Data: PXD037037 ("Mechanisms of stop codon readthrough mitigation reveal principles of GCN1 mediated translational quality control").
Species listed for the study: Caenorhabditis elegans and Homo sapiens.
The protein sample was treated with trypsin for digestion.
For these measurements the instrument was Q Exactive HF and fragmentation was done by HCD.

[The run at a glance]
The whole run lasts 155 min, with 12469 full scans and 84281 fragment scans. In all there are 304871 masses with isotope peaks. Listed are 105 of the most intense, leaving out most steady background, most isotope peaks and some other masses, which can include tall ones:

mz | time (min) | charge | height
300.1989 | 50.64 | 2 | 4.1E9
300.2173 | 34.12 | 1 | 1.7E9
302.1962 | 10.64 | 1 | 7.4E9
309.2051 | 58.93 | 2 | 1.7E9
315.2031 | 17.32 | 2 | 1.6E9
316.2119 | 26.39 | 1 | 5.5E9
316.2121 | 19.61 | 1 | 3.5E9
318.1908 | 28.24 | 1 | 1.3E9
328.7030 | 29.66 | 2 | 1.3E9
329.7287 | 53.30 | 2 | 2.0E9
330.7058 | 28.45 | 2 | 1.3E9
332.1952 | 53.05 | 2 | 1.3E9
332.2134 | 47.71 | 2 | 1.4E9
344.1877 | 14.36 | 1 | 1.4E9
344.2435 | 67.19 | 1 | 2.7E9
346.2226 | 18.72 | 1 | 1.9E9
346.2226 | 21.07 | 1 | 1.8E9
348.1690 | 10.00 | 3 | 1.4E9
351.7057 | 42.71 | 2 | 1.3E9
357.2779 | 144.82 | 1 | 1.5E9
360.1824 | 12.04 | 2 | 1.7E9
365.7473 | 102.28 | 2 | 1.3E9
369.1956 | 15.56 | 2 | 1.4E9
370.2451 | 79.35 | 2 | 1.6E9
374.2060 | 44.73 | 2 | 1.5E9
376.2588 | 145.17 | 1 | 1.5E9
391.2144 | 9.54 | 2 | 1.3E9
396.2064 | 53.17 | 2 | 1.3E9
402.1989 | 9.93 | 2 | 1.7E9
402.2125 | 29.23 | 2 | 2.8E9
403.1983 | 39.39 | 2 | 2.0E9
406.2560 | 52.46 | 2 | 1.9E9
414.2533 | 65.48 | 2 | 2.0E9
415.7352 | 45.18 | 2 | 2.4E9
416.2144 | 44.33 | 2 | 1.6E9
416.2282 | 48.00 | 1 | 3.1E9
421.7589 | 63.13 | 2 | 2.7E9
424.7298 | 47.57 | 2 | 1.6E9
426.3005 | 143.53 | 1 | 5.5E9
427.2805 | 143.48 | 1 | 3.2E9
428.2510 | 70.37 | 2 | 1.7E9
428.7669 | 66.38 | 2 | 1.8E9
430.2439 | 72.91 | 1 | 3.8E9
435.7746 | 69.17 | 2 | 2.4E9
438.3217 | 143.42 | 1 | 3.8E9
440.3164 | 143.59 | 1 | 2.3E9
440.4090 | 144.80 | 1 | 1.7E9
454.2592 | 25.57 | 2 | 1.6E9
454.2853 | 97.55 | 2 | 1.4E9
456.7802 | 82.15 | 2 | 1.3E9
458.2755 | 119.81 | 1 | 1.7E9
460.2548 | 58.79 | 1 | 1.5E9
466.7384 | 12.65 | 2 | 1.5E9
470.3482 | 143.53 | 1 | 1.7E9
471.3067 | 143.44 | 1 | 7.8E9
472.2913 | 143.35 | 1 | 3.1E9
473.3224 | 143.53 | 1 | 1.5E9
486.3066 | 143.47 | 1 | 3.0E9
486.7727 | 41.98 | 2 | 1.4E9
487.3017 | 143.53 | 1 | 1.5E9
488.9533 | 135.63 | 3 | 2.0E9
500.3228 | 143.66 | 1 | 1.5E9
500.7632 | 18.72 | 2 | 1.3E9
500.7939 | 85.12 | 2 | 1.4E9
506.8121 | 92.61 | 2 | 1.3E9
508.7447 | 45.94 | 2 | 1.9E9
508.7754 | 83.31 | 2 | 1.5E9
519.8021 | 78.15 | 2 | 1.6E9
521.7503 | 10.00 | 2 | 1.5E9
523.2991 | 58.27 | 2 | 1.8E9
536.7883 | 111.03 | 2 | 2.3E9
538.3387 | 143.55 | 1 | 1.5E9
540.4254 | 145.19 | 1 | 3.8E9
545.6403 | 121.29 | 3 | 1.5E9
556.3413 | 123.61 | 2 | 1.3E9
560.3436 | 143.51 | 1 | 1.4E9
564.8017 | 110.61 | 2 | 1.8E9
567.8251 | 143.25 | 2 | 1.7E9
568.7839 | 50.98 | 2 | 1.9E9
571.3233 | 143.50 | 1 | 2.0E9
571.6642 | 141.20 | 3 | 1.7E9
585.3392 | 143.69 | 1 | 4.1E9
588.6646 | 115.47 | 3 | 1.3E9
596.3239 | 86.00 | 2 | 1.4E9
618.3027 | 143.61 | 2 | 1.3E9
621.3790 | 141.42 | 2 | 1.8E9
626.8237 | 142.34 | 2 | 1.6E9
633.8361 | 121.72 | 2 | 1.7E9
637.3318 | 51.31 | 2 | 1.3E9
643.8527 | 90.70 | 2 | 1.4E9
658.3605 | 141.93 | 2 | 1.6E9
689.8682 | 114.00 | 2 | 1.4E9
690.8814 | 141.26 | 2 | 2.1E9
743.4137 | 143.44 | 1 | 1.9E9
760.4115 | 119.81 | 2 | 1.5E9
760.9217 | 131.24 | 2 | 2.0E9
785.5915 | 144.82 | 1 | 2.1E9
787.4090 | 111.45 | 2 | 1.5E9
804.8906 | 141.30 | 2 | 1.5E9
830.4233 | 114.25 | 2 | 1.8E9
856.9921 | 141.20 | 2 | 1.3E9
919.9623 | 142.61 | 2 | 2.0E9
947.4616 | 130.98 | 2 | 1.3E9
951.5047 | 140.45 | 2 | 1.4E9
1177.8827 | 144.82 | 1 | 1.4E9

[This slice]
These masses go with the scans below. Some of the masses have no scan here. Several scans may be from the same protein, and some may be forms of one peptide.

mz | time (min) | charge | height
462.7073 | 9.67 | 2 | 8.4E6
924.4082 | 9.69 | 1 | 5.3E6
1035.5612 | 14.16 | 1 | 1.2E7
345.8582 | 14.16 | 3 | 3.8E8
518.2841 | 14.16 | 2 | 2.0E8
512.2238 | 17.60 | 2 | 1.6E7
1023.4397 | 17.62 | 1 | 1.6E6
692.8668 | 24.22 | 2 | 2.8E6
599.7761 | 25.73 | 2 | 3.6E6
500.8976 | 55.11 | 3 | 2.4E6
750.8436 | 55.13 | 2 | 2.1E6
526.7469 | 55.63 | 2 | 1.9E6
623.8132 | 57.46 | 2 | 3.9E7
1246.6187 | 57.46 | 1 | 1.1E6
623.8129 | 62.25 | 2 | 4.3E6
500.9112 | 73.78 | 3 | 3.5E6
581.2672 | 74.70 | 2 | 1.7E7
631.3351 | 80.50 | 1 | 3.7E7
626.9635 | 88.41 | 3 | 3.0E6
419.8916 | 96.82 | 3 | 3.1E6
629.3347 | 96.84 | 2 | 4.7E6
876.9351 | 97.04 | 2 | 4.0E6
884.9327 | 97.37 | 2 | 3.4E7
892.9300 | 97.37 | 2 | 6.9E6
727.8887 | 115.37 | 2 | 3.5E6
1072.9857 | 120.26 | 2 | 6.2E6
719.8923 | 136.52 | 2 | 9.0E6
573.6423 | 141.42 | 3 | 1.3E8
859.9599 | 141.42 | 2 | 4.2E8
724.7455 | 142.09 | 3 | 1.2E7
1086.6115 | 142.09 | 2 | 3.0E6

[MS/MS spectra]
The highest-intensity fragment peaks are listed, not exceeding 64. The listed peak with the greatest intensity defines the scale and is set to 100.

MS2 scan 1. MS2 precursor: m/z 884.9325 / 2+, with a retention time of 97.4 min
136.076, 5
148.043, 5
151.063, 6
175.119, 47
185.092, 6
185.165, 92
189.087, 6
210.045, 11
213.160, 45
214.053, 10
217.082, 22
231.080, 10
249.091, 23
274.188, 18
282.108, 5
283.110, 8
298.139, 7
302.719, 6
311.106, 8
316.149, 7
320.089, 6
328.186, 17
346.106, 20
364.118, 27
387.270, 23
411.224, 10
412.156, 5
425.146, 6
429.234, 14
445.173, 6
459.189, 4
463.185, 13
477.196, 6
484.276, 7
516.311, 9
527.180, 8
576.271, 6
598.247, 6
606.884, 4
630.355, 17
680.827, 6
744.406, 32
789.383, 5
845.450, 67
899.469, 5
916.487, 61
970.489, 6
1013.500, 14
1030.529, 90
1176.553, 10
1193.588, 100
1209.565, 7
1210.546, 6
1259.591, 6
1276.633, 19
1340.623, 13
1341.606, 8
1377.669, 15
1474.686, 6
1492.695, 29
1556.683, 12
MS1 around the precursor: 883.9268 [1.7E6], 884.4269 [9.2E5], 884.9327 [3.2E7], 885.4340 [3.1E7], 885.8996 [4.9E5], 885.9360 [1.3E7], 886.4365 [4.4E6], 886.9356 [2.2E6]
Fragment matches: imm Y (136.076) | y1 (175.119) | a2 (185.165) | int. DT-CO (189.087) | b2 (213.160) | int. DT (217.082) | int. TM(+15.99)-H2O (231.080) | int. TM(+15.99) (249.091) | y2 (274.188) | int. M(+15.99)Y-CO (283.110) | int. VDT-H2O (298.139) | int. M(+15.99)Y (311.106) | int. VDT (316.149) | b3 (328.186) | int. DTM(+15.99)-H2O (346.106) | int. DTM(+15.99) (364.118) | y3 (387.270) | b4-H2O (411.224) | int. TM(+15.99)Y (412.156) | int. M(+15.99)YN (425.146) | b4 (429.234) | int. VDTM(+15.99) (463.185) | y4 (516.311) | int. DTM(+15.99)Y (527.180) | b5 (576.271) | y5 (630.355) | y6 (744.406) | b7-CH4SO (789.383) | y7 (845.450) | y8-NH3 (899.469) | y8 (916.487) | y9-NH3 (1013.500) | y9 (1030.529) | y10-NH3 (1176.553) | y10 (1193.588) | y11-CH4SO (1276.633) | y11 (1340.623) | y12-CH4SO (1377.669) | y13-CH4SO (1492.695) | y13 (1556.683)
Best match: IVDTM(+15.99)YNATNNELVR
P(correct): 0.99

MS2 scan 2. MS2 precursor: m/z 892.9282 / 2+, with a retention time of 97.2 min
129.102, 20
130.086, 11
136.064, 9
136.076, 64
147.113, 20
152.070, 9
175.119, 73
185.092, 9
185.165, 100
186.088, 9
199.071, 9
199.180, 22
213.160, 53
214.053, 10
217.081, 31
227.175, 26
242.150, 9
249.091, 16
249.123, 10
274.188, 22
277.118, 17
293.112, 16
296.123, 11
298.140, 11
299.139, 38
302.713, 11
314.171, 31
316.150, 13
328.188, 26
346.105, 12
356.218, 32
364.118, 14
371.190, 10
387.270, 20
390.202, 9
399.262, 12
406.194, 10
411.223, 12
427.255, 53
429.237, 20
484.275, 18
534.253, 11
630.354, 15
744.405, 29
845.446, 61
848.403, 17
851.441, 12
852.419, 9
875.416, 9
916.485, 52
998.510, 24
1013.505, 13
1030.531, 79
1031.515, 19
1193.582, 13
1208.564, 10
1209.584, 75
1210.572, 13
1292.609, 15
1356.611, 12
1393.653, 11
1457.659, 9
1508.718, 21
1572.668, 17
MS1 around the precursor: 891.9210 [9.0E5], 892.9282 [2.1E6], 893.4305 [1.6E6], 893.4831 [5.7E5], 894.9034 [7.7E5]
Against scan 1, the neutral mass is about 15.99 Da heavier. The peaks in common include scan 1's y2, y3, y5, y6, y7, y8, y9 and y10. Shifted by that mass: scan 1's y11 to 1356.611, y13 to 1572.668.
Fragment matches: imm Y (136.076) | y1 (175.119) | a2 (185.165) | int. NA (186.088) | int. DT-H2O (199.071) | b2 (213.160) | int. DT (217.081) | y2 (274.188) | int. VDT-H2O (298.140) | int. VDT (316.150) | b3 (328.188) | y3 (387.270) | b4-H2O (411.223) | b4 (429.237) | y5 (630.354) | y6 (744.405) | y7 (845.446) | y8 (916.485) | y9-NH3 (1013.505) | y9 (1030.531) | y10 (1193.582) | y11 (1356.611) | y12 (1457.659) | y13 (1572.668)
Best match: IVDTM(+31.99)YNATNNELVR
P(correct): 0.90

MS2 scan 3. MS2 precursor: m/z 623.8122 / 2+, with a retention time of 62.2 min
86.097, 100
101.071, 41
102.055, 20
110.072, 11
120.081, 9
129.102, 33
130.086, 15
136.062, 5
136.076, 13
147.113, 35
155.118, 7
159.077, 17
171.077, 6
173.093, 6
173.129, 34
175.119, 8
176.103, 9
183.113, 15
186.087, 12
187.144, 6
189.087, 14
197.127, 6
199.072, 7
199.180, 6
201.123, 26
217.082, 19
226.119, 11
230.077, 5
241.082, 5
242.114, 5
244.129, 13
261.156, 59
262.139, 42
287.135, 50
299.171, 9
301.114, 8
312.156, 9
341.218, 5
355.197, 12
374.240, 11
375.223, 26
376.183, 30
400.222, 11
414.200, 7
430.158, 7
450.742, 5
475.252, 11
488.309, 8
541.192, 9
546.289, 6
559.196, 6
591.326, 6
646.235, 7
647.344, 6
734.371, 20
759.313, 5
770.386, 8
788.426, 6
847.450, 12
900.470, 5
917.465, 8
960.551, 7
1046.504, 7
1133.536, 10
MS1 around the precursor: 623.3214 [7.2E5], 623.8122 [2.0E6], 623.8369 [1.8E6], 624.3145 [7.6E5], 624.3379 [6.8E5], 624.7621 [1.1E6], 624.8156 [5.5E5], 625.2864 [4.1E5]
Fragment matches: imm L/I (86.097) | imm E (102.055) | y1-H2O (129.102) | y1-NH3 (130.086) | y1 (147.113) | a2 (173.129) | b2-H2O (183.113) | b2 (201.123) | y2-H2O (244.129) | y2 (262.139) | int. NAI (299.171) | int. DNA (301.114) | b3-H2O (312.156) | y3 (375.223) | int. DNAI (414.200) | int. EDNA (430.158) | y4 (488.309) | b7 (759.313) | y7 (788.426) | y8 (917.465) | y9 (1046.504) | y10 (1133.536)
Best match: LSEEDNAILN(+0.98)K
P(correct): 0.90

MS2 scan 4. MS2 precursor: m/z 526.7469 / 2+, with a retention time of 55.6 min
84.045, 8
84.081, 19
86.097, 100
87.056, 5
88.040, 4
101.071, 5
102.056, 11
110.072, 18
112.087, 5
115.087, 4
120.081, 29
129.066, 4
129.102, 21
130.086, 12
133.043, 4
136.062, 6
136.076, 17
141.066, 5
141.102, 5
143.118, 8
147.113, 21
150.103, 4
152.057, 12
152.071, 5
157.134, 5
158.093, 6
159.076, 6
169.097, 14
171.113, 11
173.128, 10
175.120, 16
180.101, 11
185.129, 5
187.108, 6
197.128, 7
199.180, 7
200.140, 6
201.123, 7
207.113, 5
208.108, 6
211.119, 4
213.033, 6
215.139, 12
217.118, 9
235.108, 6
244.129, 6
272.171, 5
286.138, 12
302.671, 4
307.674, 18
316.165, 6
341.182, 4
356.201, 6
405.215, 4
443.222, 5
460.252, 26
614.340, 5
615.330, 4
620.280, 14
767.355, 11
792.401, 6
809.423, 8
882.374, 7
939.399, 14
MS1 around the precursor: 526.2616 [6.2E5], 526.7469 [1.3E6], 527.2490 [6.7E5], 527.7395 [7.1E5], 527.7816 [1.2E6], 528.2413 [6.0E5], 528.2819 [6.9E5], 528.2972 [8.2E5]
Fragment matches: imm L/I (86.097) | imm D (88.040) | imm R-NH3 (112.087) | imm F (120.081) | imm C(cam) (133.043) | a2 (143.118) | y1-NH3 (158.093) | b2 (171.113) | y1 (175.120) | b3 (286.138) | y4-NH3 (443.222) | y4 (460.252) | y5 (620.280) | y6 (767.355) | y7 (882.374) | y8 (939.399)
Best match: LGDFC(+57.02)PSTR
P(correct): 0.95

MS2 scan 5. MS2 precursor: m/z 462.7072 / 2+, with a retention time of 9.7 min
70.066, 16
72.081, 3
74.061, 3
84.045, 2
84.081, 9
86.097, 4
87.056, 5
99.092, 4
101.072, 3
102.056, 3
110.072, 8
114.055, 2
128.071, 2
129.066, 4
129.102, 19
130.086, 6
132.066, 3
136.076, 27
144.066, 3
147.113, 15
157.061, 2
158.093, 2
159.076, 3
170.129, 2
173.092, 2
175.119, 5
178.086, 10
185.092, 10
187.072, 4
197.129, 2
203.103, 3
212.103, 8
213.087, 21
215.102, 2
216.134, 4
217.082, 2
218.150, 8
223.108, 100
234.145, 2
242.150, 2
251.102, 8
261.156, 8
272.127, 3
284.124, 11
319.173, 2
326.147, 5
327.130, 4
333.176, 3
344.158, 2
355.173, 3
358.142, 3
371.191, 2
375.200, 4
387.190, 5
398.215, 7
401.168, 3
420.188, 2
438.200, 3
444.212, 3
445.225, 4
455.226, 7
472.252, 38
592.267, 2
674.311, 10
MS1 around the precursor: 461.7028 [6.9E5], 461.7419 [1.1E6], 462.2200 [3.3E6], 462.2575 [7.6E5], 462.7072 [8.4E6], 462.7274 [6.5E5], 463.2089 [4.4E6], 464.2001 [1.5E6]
Fragment matches: imm P (70.066) | imm K-NH3 (84.081) | imm N (87.056) | y1-H2O (129.102) | y1-NH3 (130.086) | imm Y (136.076) | y1 (147.113) | int. DP-CO (185.092) | int. PN (212.103) | int. DP (213.087) | a2 (223.108) | b2 (251.102) | y2 (261.156) | int. PNN (326.147) | int. DPN (327.130) | y3 (375.200) | y4-NH3 (455.226) | y4 (472.252) | y6 (674.311)
Best match: SYSDPNNK
P(correct): 0.98

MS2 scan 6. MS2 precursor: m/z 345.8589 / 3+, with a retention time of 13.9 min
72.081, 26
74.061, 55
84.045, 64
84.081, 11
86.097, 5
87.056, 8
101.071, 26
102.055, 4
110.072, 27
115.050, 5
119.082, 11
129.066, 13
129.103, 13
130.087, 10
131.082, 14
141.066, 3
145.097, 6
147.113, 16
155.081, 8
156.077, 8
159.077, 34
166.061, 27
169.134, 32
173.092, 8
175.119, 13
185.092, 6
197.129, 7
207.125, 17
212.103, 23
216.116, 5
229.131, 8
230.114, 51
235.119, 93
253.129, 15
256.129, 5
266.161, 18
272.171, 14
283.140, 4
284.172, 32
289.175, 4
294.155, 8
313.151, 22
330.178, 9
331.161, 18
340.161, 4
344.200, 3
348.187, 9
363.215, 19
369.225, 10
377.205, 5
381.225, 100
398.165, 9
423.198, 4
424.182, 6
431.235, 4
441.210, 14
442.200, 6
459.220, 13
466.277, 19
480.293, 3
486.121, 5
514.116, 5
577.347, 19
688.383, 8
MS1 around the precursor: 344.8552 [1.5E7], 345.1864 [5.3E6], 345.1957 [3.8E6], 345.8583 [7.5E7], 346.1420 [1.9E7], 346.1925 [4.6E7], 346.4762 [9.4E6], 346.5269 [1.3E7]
Fragment matches: imm V (72.081) | y1(2+) (74.061) | imm Q-NH3 (84.045) | imm K-NH3 (84.081) | imm Q (101.071) | imm H (110.072) | int. GA (129.066) | y1-H2O (129.103) | y1-NH3 (130.087) | a2 (131.082) | b2-H2O (141.066) | int. AT-CO (145.097) | y1 (147.113) | int. AT-H2O (155.081) | b2 (159.077) | int. PV-CO (169.134) | int. AT (173.092) | int. PV (197.129) | int. PH-CO (207.125) | b3-H2O (212.103) | b3 (230.114) | int. PH (235.119) | y2-H2O (266.161) | y2 (284.172) | y5(2+) (289.175) | b4-H2O (313.151) | b4 (331.161) | y3-H2O (363.215) | y3 (381.225) | b5-H2O (441.210) | b5 (459.220) | y4 (480.293) | y5 (577.347) | y6-NH3 (688.383)
Best match: TGATQPVPHK
P(correct): 0.99

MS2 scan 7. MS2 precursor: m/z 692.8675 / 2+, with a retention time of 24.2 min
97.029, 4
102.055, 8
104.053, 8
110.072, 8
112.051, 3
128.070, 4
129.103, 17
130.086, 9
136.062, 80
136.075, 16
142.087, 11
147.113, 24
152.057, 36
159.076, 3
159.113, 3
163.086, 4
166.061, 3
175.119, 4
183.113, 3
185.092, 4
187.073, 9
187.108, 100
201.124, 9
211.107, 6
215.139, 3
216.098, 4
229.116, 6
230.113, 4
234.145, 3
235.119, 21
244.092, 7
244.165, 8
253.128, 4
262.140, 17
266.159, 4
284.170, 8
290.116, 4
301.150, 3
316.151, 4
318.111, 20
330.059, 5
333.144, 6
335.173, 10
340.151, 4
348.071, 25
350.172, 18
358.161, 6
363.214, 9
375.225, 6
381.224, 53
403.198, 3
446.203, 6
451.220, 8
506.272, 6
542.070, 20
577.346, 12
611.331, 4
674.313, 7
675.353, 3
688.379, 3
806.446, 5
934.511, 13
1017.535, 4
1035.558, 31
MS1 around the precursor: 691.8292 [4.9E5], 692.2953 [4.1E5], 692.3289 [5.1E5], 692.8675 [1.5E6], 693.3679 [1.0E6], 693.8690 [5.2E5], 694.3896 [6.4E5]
Relative to scan 6, this peptide measures about 349.17 Da heavier. Recurring here: that scan's y1, y2, y3 and y5.
Fragment matches: imm H (110.072) | y1-H2O (129.103) | y1-NH3 (130.086) | imm Y (136.075) | y1 (147.113) | int. TGA (230.113) | y2-H2O (266.159) | y2 (284.170) | int. ATQ (301.150) | b2-NH3 (333.144) | b2 (350.172) | y3-H2O (363.214) | y3 (381.224) | b3 (451.220) | y5 (577.346) | y11(2+) (611.331) | y6-NH3 (688.379) | y7 (806.446) | y9 (934.511) | y10 (1035.558)
Best match: YK(+58.01)TGATQPVPHK
P(correct): 0.75
Other candidates: another sequence or form (prob. 0.25)

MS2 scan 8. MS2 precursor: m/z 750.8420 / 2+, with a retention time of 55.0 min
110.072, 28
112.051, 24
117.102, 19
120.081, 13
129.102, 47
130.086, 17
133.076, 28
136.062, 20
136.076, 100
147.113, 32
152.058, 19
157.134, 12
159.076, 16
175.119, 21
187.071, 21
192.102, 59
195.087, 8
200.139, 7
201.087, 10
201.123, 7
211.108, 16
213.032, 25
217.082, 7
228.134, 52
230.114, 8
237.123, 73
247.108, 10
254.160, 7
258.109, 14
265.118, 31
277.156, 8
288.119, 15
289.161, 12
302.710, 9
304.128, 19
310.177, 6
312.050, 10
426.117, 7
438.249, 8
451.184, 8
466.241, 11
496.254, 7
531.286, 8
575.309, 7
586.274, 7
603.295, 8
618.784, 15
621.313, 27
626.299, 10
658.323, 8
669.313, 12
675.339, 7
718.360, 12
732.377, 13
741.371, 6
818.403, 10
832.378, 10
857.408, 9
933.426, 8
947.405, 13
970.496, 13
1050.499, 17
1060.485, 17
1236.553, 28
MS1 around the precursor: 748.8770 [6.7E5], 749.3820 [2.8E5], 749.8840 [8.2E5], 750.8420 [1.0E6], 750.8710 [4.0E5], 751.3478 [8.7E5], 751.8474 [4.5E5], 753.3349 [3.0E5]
Fragment matches: y1-H2O (129.102) | y1-NH3 (130.086) | imm Y (136.076) | y1 (147.113) | a2 (237.123) | b2-H2O (247.108) | int. GEA (258.109) | b2 (265.118) | int. TGE (288.119) | b3-H2O (304.128) | y2 (310.177) | b4 (451.184) | y3 (496.254) | y10(2+) (618.784) | y11(2+) (669.313) | y5-NH3 (732.377) | y8 (1050.499) | y10 (1236.553)
Best match: YTGEADDPRWYK
P(correct): 0.99

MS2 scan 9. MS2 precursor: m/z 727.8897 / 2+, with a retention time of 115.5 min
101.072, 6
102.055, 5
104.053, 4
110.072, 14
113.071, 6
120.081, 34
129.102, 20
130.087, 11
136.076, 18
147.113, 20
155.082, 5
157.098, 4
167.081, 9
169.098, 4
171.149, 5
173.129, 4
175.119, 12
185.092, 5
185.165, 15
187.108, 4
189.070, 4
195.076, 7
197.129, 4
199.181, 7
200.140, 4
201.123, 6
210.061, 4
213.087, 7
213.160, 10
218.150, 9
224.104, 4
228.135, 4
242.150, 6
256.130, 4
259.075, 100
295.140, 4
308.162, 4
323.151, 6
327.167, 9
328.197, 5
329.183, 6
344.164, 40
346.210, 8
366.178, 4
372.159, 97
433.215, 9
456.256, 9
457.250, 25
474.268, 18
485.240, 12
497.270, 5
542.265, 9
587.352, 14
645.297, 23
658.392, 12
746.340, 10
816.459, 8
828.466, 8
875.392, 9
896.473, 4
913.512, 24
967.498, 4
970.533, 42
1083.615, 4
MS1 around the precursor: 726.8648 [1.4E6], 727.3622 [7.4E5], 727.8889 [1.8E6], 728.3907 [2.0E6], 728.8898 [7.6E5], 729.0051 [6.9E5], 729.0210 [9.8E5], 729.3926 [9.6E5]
Fragment matches: imm Q (101.072) | imm M (104.053) | y1-H2O (129.102) | y1-NH3 (130.087) | y1 (147.113) | int. GP (155.082) | int. PS-CO (157.098) | int. PS-H2O (167.081) | int. PS (185.092) | b2-CH4SO (195.076) | y2-H2O (200.140) | y2-NH3 (201.123) | y2 (218.150) | int. IQ (242.150) | int. PSA (256.130) | b2 (259.075) | b3-CH4SO (308.162) | int. PSAA (327.167) | y3-H2O (328.197) | y3-NH3 (329.183) | a3 (344.164) | y3 (346.210) | b3 (372.159) | y4-H2O (456.256) | a4 (457.250) | y4 (474.268) | b4 (485.240) | b5 (542.265) | y5 (587.352) | y6 (658.392) | y8 (816.459) | y9 (913.512) | y10 (970.533) | y11 (1083.615)
Best match: (-17.03)-QM(+15.99)LLGPSAAIQQAK
P(correct): 0.99

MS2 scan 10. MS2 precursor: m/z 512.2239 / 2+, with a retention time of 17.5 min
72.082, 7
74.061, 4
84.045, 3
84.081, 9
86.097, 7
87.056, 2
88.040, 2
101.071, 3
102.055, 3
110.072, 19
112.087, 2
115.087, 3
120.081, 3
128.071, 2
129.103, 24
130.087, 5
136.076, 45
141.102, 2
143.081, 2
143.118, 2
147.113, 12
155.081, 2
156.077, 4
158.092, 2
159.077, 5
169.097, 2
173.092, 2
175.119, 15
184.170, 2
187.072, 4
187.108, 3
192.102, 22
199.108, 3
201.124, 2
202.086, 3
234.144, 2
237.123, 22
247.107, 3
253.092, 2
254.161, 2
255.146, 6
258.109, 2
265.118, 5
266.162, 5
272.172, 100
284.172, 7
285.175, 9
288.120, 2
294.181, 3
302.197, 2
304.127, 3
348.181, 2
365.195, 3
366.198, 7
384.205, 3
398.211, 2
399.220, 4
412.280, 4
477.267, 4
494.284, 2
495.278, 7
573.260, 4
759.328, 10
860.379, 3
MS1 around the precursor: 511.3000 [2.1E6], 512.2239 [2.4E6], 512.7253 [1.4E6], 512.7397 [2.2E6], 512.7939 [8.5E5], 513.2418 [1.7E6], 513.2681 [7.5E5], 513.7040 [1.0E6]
Against scan 8, the neutral mass is about 477.24 Da lighter. Recurring here: scan 8's b2. Moved by the same mass: that scan's y8 to 573.260 (y5 here), y10 to 759.328 (y7 here).
Fragment matches: imm T (74.061) | imm E-H2O (84.045) | imm D (88.040) | imm E (102.055) | imm R-NH3 (112.087) | imm Y (136.076) | y1-NH3 (158.092) | int. TG (159.077) | y1 (175.119) | int. GE (187.072) | a2 (237.123) | b2-H2O (247.107) | y2-H2O (254.161) | y2-NH3 (255.146) | int. GEA (258.109) | b2 (265.118) | y2 (272.172) | int. TGE (288.120) | b3-H2O (304.127) | y5 (573.260) | y7 (759.328) | y8 (860.379)
Best match: YTGEADDPR
P(correct): 0.98

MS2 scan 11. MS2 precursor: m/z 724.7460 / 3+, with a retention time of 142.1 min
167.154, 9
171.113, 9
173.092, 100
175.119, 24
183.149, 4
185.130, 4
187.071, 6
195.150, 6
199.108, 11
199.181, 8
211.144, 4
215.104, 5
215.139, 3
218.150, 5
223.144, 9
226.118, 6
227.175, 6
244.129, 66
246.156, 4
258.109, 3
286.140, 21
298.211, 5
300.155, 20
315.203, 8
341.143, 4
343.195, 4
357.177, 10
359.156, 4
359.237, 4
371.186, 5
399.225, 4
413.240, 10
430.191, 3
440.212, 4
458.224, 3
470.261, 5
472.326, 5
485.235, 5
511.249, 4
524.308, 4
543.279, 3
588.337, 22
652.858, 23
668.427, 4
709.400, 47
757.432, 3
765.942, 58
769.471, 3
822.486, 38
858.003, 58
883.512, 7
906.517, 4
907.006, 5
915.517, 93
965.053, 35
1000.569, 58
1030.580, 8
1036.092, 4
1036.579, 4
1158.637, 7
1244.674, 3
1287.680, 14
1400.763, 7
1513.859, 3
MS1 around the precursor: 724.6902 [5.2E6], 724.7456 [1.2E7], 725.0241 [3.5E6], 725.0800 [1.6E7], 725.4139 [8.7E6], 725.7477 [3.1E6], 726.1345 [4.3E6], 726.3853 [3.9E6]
Fragment matches: int. AV (171.113) | b2 (173.092) | y1 (175.119) | int. AL (185.130) | int. DA (187.071) | int. LL-CO (199.181) | int. VD (215.104) | b3-H2O (226.118) | int. LL (227.175) | b3 (244.129) | y2 (246.156) | int. EQ (258.109) | int. AVD (286.140) | int. ALL (298.211) | int. DAL (300.155) | a4 (315.203) | b4 (343.195) | int. AAVD (357.177) | y3 (359.237) | int. VDAL (399.225) | int. DALL (413.240) | b5-H2O (440.212) | b5 (458.224) | y4 (472.326) | b6-H2O (511.249) | y9(2+) (524.308) | y10(2+) (588.337) | y11(2+) (652.858) | y6-NH3 (668.427) | y12(2+) (709.400) | y13-NH3(2+) (757.432) | y13(2+) (765.942) | y7-NH3 (769.471) | y14(2+) (822.486) | y15(2+) (858.003) | y8-NH3 (883.512) | y16-H2O(2+) (906.517) | y16-NH3(2+) (907.006) | y16(2+) (915.517) | y17(2+) (965.053) | y18(2+) (1000.569) | y9-NH3 (1030.580) | y19(2+) (1036.092) | y10-NH3 (1158.637) | y11-NH3 (1287.680) | y12-NH3 (1400.763) | y13-NH3 (1513.859)
Best match: TAAVDALLIEQFNTGRLLAR
P(correct): 0.99

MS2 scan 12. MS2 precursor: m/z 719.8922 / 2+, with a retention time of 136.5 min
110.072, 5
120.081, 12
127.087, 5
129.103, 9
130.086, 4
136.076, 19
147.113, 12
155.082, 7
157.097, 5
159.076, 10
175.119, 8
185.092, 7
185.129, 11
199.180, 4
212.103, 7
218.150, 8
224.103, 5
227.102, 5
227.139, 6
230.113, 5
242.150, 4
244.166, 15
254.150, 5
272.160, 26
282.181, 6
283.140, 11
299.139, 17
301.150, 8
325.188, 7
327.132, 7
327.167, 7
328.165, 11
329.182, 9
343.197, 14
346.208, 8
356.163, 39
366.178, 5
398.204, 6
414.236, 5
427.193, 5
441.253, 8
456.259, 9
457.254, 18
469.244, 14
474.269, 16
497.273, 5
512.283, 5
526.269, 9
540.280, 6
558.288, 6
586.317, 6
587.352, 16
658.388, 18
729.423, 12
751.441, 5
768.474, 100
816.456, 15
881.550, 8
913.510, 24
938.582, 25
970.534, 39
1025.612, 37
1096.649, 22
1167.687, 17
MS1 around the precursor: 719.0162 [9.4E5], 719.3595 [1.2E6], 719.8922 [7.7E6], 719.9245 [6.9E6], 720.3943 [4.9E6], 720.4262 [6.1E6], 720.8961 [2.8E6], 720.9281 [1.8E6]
Relative to scan 9, the neutral mass is about 15.99 Da lighter. The peaks in common include scan 9's y2, y3, y4, y5, y6, y8, y9 and y10. Moved by the same mass: that scan's b3 to 356.163, b4 to 469.244, b5 to 526.269.
Fragment matches: y1-H2O (129.103) | y1-NH3 (130.086) | y1 (147.113) | int. SAA-H2O (212.103) | y2 (218.150) | int. SAA (230.113) | int. PSAA (327.167) | a3 (328.165) | y3-NH3 (329.182) | int. SAAI (343.197) | y3 (346.208) | b3 (356.163) | a4 (441.253) | y4-H2O (456.259) | y9(2+) (457.254) | b4 (469.244) | y4 (474.269) | b5 (526.269) | y5 (587.352) | y6 (658.388) | y7 (729.423) | y8 (816.456) | y9 (913.510) | y10 (970.534)
Best match: (-17.03)-QMLLGPSAAIQQAK
P(correct): 0.99

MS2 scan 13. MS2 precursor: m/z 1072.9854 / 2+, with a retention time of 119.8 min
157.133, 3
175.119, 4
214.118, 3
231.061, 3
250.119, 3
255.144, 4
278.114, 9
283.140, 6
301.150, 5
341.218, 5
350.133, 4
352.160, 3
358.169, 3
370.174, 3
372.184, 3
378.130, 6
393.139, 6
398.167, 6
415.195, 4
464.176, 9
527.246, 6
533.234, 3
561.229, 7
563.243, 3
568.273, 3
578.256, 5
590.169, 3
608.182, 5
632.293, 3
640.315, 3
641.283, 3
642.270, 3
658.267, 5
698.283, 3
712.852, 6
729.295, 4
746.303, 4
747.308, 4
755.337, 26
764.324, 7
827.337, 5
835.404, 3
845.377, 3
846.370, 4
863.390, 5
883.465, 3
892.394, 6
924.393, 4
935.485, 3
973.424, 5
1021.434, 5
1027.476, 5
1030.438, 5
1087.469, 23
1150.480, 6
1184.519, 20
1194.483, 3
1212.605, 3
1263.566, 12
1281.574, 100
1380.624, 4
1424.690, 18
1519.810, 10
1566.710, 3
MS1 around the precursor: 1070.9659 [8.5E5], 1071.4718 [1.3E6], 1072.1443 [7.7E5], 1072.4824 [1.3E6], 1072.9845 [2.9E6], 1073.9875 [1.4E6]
Fragment matches: int. VN (214.118) | int. NY-CO (250.119) | int. NY (278.114) | b4-H2O (283.140) | b4 (301.150) | int. YDA (350.133) | int. GSVN (358.169) | int. NYD (393.139) | b5-NH3 (398.167) | b5 (415.195) | int. NYDA (464.176) | y4 (527.246) | b6-NH3 (561.229) | b6 (578.256) | y12-H2O(2+) (632.293) | y12(2+) (641.283) | y5 (642.270) | b8-H2O (746.303) | b8-H2O iso1 (747.308) | b8 (764.324) | b9-H2O (845.377) | b9-NH3 (846.370) | b9 (863.390) | y8 (973.424) | y9 (1030.438) | y10 (1087.469) | y11 (1184.519) | y12-H2O (1263.566) | y12 (1281.574) | y13 (1380.624) | y15 (1566.710)
Best match: GGSVNYDAVPPGGPSFDHEEL at M+1
P(correct): 0.90

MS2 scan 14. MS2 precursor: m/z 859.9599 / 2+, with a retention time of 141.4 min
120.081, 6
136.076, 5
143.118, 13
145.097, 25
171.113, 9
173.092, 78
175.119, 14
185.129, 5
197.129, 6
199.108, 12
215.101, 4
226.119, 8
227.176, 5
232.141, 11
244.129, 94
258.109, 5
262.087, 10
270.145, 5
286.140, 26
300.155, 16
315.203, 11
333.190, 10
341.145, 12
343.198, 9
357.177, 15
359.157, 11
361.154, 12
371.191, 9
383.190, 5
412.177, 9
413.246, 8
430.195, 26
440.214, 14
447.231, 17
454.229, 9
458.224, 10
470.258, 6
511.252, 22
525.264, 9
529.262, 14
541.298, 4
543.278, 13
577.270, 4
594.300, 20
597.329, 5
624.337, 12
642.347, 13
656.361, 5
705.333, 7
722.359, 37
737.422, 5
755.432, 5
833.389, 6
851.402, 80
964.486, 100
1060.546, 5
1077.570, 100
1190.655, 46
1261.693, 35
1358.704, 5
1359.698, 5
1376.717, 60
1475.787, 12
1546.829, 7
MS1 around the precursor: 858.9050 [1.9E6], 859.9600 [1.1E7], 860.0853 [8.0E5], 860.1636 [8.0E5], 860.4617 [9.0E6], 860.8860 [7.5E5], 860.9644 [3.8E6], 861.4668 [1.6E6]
Against scan 11, this peptide measures about 453.31 Da lighter. Recurring here: scan 11's b2, b3, b4, b5 and y1.
Fragment matches: imm F (120.081) | int. AV-CO (143.118) | a2 (145.097) | int. AV (171.113) | b2 (173.092) | y1 (175.119) | int. AL (185.129) | int. VD (215.101) | b3-H2O (226.119) | int. LL (227.176) | y2 (232.141) | b3 (244.129) | int. EQ (258.109) | int. AVD (286.140) | int. DAL (300.155) | a4 (315.203) | y3 (333.190) | b4 (343.198) | int. AAVD (357.177) | int. IEQ (371.191) | b5-H2O (440.214) | y4 (447.231) | b5 (458.224) | b6-H2O (511.252) | b6 (529.262) | y5-NH3 (577.270) | y5 (594.300) | b7-H2O (624.337) | b7 (642.347) | y6-NH3 (705.333) | y6 (722.359) | b8-H2O (737.422) | b8 (755.432) | y7-H2O (833.389) | y7 (851.402) | y8 (964.486) | y9-NH3 (1060.546) | y9 (1077.570) | y10 (1190.655) | y11 (1261.693) | y12-H2O (1358.704) | y12-NH3 (1359.698) | y12 (1376.717) | y13 (1475.787) | y14 (1546.829)
Best match: TAAVDALLIEQFNTGR
P(correct): 0.99

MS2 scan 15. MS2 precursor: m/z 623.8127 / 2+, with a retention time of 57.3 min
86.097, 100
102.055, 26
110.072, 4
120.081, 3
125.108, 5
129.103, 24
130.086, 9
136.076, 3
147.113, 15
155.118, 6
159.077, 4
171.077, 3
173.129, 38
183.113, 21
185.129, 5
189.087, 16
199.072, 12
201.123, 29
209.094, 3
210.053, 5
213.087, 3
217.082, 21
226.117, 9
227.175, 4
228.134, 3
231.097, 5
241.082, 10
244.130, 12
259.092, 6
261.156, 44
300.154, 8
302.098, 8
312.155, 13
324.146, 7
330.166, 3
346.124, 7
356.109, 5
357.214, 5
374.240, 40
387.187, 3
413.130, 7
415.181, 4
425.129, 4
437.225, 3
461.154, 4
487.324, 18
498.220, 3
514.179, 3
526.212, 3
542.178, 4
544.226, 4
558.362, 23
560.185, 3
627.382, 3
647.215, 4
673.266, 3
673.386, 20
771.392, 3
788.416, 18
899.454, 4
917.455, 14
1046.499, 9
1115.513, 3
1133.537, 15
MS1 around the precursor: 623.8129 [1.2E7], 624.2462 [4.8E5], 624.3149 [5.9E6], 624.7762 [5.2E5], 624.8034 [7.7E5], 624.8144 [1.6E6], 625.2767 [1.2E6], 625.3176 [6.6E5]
The same precursor as scan 3, but 5 min earlier. A modification may sit on another residue here, which would move the fragments between the two sites. Recurring here: that scan's b2, y1, y7, y8, y9 and y10.
Fragment matches: imm L/I (86.097) | imm E (102.055) | y1-H2O (129.103) | y1-NH3 (130.086) | y1 (147.113) | a2 (173.129) | b2-H2O (183.113) | int. AI (185.129) | int. SE-CO (189.087) | int. SE-H2O (199.072) | b2 (201.123) | int. SE (217.082) | int. IL (227.175) | int. LN (228.134) | int. EE-CO (231.097) | int. EE-H2O (241.082) | y2-NH3 (244.130) | int. EE (259.092) | y2 (261.156) | int. N(+0.98)AI (300.154) | int. DN(+0.98)A (302.098) | b3-H2O (312.155) | b3 (330.166) | int. SEE (346.124) | y3-NH3 (357.214) | y3 (374.240) | int. DN(+0.98)AI (415.181) | int. SEED (461.154) | y4 (487.324) | y5 (558.362) | y6 (673.386) | y7-NH3 (771.392) | y7 (788.416) | y8-H2O (899.454) | y8 (917.455) | y9 (1046.499) | y10-H2O (1115.513) | y10 (1133.537)
Best match: LSEEDN(+0.98)AILNK
P(correct): 0.99

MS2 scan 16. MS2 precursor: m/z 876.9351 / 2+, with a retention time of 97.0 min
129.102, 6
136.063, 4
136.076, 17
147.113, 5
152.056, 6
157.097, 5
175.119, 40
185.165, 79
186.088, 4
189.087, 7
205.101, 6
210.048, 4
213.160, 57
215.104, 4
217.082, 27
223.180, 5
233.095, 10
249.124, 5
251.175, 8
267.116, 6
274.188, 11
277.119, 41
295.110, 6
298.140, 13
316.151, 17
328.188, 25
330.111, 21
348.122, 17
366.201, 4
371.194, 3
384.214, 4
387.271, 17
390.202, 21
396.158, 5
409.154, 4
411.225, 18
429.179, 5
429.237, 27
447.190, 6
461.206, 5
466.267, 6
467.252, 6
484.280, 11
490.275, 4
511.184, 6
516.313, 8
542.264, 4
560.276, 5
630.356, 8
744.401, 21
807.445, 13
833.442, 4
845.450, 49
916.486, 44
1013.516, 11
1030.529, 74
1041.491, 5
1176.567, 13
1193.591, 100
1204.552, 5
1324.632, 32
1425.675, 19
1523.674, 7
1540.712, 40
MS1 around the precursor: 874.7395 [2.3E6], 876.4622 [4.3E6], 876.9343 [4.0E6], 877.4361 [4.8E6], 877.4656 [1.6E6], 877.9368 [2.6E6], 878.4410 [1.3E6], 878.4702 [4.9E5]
Compared with scan 1, this peptide measures about 15.99 Da lighter. The peaks in common include that scan's y3, y4, y5, y6, y7, y8, y9 and y10. Shifted by that mass: scan 1's b5 to 560.276, y11 to 1324.632, y13 to 1540.712.
Fragment matches: imm Y (136.076) | y1 (175.119) | a2 (185.165) | int. NA (186.088) | int. DT-CO (189.087) | int. TM-CO (205.101) | b2 (213.160) | int. VD (215.104) | int. DT (217.082) | int. TM (233.095) | int. MY-CO (267.116) | y2 (274.188) | int. MY (295.110) | int. VDT-H2O (298.140) | int. VDT (316.151) | b3 (328.188) | int. DTM-H2O (330.111) | int. DTM (348.122) | y3 (387.271) | int. TMY (396.158) | int. MYN (409.154) | b4-H2O (411.225) | b4 (429.237) | int. VDTM (447.190) | int. DTMY (511.184) | y4 (516.313) | b5-H2O (542.264) | b5 (560.276) | y5 (630.356) | y6 (744.401) | y7 (845.450) | y8 (916.486) | y9 (1030.529) | y10-NH3 (1176.567) | y10 (1193.591) | y11 (1324.632) | y12 (1425.675) | y13-NH3 (1523.674) | y13 (1540.712)
Best match: IVDTMYNATNNELVR
P(correct): 0.99

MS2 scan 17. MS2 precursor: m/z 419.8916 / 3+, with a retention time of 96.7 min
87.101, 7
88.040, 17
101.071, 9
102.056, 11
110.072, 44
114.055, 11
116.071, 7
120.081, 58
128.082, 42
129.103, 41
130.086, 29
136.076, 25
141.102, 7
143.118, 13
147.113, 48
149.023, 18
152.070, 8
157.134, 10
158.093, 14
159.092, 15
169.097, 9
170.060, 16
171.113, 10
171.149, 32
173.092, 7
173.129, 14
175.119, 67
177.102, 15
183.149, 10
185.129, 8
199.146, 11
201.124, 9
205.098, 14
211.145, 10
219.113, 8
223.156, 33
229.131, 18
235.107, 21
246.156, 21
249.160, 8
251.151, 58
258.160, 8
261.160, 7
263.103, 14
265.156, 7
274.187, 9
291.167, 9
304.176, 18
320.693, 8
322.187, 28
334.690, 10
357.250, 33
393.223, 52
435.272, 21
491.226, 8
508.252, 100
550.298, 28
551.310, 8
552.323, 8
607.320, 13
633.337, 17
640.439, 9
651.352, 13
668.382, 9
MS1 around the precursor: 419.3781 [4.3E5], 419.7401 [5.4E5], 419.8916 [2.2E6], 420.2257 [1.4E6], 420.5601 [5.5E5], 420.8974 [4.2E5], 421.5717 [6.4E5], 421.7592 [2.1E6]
Fragment matches: imm D (88.040) | imm H (110.072) | imm F (120.081) | int. LA-CO (157.134) | y1-NH3 (158.093) | int. TV-CO (173.129) | y1 (175.119) | int. LA (185.129) | int. TV (201.124) | int. FA (219.113) | a2 (223.156) | y2-NH3 (229.131) | int. DF-CO (235.107) | y2 (246.156) | b2 (251.151) | int. DF (263.103) | b3-H2O (304.176) | b3 (322.187) | y3 (393.223) | b4 (435.272) | y4-NH3 (491.226) | y4 (508.252) | b5 (550.298) | y5 (607.320) | b6-H2O (633.337) | b6 (651.352)
Best match: HLALDTVDFAR
P(correct): 0.99

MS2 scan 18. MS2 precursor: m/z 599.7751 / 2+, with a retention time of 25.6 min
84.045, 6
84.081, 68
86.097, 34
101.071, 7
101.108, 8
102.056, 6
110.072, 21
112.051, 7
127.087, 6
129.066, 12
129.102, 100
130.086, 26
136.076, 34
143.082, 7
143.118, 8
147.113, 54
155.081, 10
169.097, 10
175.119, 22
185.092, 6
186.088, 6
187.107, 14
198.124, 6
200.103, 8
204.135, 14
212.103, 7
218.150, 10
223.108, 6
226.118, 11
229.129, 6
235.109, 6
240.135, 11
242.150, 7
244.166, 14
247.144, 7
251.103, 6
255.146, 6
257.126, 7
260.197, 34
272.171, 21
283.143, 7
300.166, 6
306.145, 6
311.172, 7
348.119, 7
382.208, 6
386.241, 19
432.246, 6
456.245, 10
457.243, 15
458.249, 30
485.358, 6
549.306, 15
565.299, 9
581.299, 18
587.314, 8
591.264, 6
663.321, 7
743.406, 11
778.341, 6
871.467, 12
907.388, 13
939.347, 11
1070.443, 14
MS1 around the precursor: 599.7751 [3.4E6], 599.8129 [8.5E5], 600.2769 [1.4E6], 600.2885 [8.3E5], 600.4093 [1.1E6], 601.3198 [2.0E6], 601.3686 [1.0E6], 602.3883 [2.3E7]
Fragment matches: imm E-H2O (84.045) | imm K-NH3 (84.081) | imm L/I (86.097) | a1 (101.108) | imm E (102.056) | y1-H2O (129.102) | y1-NH3 (130.086) | imm Y (136.076) | y1 (147.113) | y2 (260.197) | y4 (432.246) | parent-NH3(2+) (591.264) | y6 (663.321) | y7 (778.341) | y8 (907.388) | b8 (939.347) | y9 (1070.443)
Best match: KYEDC(+57.02)AGDLK
P(correct): 0.99
Probable co-eluting peptide: GAAGAGAGVAANSPK [z=2] - b2 (129.066) | b3 (200.103) | y2 (244.166) | b4 (257.126) | y6 (587.314) | y8 (743.406) | y10 (871.467)

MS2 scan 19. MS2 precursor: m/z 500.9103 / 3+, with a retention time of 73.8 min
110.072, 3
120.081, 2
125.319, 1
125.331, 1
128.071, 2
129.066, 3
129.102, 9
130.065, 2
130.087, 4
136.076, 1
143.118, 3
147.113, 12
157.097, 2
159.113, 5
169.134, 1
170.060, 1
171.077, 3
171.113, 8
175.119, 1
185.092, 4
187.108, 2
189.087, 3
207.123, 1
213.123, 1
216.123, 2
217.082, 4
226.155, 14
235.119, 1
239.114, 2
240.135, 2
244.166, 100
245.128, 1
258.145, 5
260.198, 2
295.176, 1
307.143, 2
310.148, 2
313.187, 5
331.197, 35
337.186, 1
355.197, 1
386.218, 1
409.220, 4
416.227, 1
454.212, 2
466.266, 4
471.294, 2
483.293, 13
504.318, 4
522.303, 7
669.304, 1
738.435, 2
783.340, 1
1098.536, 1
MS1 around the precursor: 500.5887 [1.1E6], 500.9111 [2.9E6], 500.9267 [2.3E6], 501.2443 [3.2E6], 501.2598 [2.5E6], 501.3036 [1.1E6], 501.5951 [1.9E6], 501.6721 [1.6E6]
Fragment matches: imm H (110.072) | imm F (120.081) | y1-H2O (129.102) | y1-NH3 (130.087) | y1 (147.113) | a2 (189.087) | b2 (217.082) | y2 (260.198) | y4 (504.318) | y6 (738.435) | y9 (1098.536)
Best match: TDSVEC(+57.02)APHPFLK
P(correct): 0.90

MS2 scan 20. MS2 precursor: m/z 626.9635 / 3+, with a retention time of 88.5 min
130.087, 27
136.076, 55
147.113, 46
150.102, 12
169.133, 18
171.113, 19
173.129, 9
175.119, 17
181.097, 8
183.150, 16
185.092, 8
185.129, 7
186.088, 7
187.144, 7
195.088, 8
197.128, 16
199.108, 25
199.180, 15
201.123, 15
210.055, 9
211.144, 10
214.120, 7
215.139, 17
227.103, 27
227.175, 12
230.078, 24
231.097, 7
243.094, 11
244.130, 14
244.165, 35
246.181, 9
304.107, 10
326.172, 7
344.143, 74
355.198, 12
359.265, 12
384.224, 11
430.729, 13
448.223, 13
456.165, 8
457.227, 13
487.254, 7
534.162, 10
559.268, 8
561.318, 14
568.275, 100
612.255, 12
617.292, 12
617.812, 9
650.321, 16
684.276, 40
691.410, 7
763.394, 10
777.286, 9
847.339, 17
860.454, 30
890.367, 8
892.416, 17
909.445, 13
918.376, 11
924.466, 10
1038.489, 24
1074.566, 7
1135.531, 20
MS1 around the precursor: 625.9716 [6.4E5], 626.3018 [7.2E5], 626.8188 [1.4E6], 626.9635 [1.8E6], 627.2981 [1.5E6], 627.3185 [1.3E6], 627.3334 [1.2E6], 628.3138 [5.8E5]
Fragment matches: y1-NH3 (130.087) | imm Y (136.076) | y1 (147.113) | b2 (195.088) | y4(2+) (244.130) | y2 (244.165) | y3-H2O (355.198) | y7(2+) (430.729) | b4 (456.165) | y4 (487.254) | int. PLYNE (617.292) | y5 (650.321) | b6 (684.276) | y6 (763.394) | b7 (847.339) | y7 (860.454) | b8 (918.376)
Best match: HGTC(+57.02)LDYATPLYNEPK
P(correct): 0.99

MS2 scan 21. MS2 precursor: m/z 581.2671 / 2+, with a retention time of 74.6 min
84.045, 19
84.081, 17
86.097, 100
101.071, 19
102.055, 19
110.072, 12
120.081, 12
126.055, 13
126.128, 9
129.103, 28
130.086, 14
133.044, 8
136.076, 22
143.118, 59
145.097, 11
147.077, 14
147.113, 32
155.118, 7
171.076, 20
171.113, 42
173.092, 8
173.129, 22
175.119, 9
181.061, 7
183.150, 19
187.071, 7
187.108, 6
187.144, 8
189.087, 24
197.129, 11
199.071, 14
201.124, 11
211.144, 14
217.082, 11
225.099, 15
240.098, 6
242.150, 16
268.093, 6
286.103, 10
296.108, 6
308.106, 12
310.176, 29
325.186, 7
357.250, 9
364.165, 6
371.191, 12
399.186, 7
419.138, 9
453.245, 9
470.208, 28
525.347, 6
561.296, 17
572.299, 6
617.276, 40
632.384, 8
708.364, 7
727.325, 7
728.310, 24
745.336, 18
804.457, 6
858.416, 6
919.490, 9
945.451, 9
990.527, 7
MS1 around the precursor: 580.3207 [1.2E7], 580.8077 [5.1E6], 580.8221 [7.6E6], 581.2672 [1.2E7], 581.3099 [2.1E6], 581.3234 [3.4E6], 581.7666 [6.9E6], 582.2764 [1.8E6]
Fragment matches: imm E-H2O (84.045) | imm K-NH3 (84.081) | imm L/I (86.097) | imm Q (101.071) | a1 (102.055) | imm F (120.081) | y1-H2O (129.103) | y1-NH3 (130.086) | imm C(cam) (133.044) | imm Y (136.076) | y1 (147.113) | int. SL-CO (173.129) | a2 (189.087) | b2-H2O (199.071) | int. SL (201.124) | b2 (217.082) | int. LQ (242.150) | b3-H2O (286.103) | int. FC(+57.02) (308.106) | y2 (310.176) | b4-H2O (399.186) | y3 (470.208) | y4 (617.276) | y5-NH3 (728.310) | y5 (745.336) | y6 (858.416) | y7 (945.451)
Best match: ESSLQFC(+57.02)YK
P(correct): 0.99

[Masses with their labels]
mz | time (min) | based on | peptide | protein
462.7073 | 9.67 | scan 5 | SYSDPNNK | Domain of unknown function DX domain-containing protein (O01600)
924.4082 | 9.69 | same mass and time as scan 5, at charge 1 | SYSDPNNK | Domain of unknown function DX domain-containing protein (O01600)
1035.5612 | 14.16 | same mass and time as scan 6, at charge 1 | TGATQPVPHK | rps-8
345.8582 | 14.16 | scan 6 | TGATQPVPHK | rps-8
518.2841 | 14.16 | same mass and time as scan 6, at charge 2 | TGATQPVPHK | rps-8
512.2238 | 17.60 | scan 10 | YTGEADDPR | Domain of unknown function DX domain-containing protein (O01600)
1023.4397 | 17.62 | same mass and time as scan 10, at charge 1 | YTGEADDPR | Domain of unknown function DX domain-containing protein (O01600)
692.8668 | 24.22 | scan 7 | YK(+58.01)TGATQPVPHK (uncertain) | rps-8, if the peptide is right
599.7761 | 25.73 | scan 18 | KYEDC(+57.02)AGDLK | Domain of unknown function DX domain-containing protein (O01600)
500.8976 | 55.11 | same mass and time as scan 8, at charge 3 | YTGEADDPRWYK | Domain of unknown function DX domain-containing protein (O01600)
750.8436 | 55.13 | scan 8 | YTGEADDPRWYK | Domain of unknown function DX domain-containing protein (O01600)
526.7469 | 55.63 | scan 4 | LGDFC(+57.02)PSTR | Domain of unknown function DX domain-containing protein (O01600)
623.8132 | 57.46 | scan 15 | LSEEDN(+0.98)AILNK | rps-8
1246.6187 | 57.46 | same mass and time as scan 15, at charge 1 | LSEEDN(+0.98)AILNK | rps-8
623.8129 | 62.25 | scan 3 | LSEEDNAILN(+0.98)K | rps-8
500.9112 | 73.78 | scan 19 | TDSVEC(+57.02)APHPFLK | RNA helicase (Q688Z3)
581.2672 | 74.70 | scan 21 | ESSLQFC(+57.02)YK | Domain of unknown function DX domain-containing protein (O01600)
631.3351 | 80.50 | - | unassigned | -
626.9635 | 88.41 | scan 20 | HGTC(+57.02)LDYATPLYNEPK | Domain of unknown function DX domain-containing protein (O01600)
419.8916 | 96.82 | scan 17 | HLALDTVDFAR | RNA helicase (Q688Z3)
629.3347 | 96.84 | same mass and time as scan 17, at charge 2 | HLALDTVDFAR | RNA helicase (Q688Z3)
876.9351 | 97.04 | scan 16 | IVDTMYNATNNELVR | rps-8
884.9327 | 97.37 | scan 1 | IVDTM(+15.99)YNATNNELVR | rps-8
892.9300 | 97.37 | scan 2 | IVDTM(+31.99)YNATNNELVR | rps-8
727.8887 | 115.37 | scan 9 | (-17.03)-QM(+15.99)LLGPSAAIQQAK | tomm-22
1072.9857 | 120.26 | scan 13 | GGSVNYDAVPPGGPSFDHEEL at M+1 | dct-18
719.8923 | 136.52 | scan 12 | (-17.03)-QMLLGPSAAIQQAK | tomm-22
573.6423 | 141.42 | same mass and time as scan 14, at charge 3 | TAAVDALLIEQFNTGR | rps-8
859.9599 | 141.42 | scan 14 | TAAVDALLIEQFNTGR | rps-8
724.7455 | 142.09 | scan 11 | TAAVDALLIEQFNTGRLLAR | rps-8
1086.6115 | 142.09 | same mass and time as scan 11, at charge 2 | TAAVDALLIEQFNTGRLLAR | rps-8

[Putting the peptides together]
- Scans 1, 2, 3, 6, 11, 14, 15 and 16: 5 peptides of Small ribosomal subunit protein eS8 (rps-8, P48156). These scans cover residues 14-23, 78-92, 129-139 and 155-174 of its 208 residues. Scan 7 may belong here too.
- Scans 4, 5, 8, 10, 18, 20 and 21: 7 peptides of Domain of unknown function DX domain-containing protein (CELE_T10E9.4, O01600). These scans cover residues 94-102, 118-129, 211-219, 324-331, 360-369 and 399-414 of its 649 residues.
- Scans 17 and 19: 2 peptides of RNA helicase (CELE_Y94H6A.5, Q688Z3). These scans cover residues 464-476 and 625-635 of its 825 residues.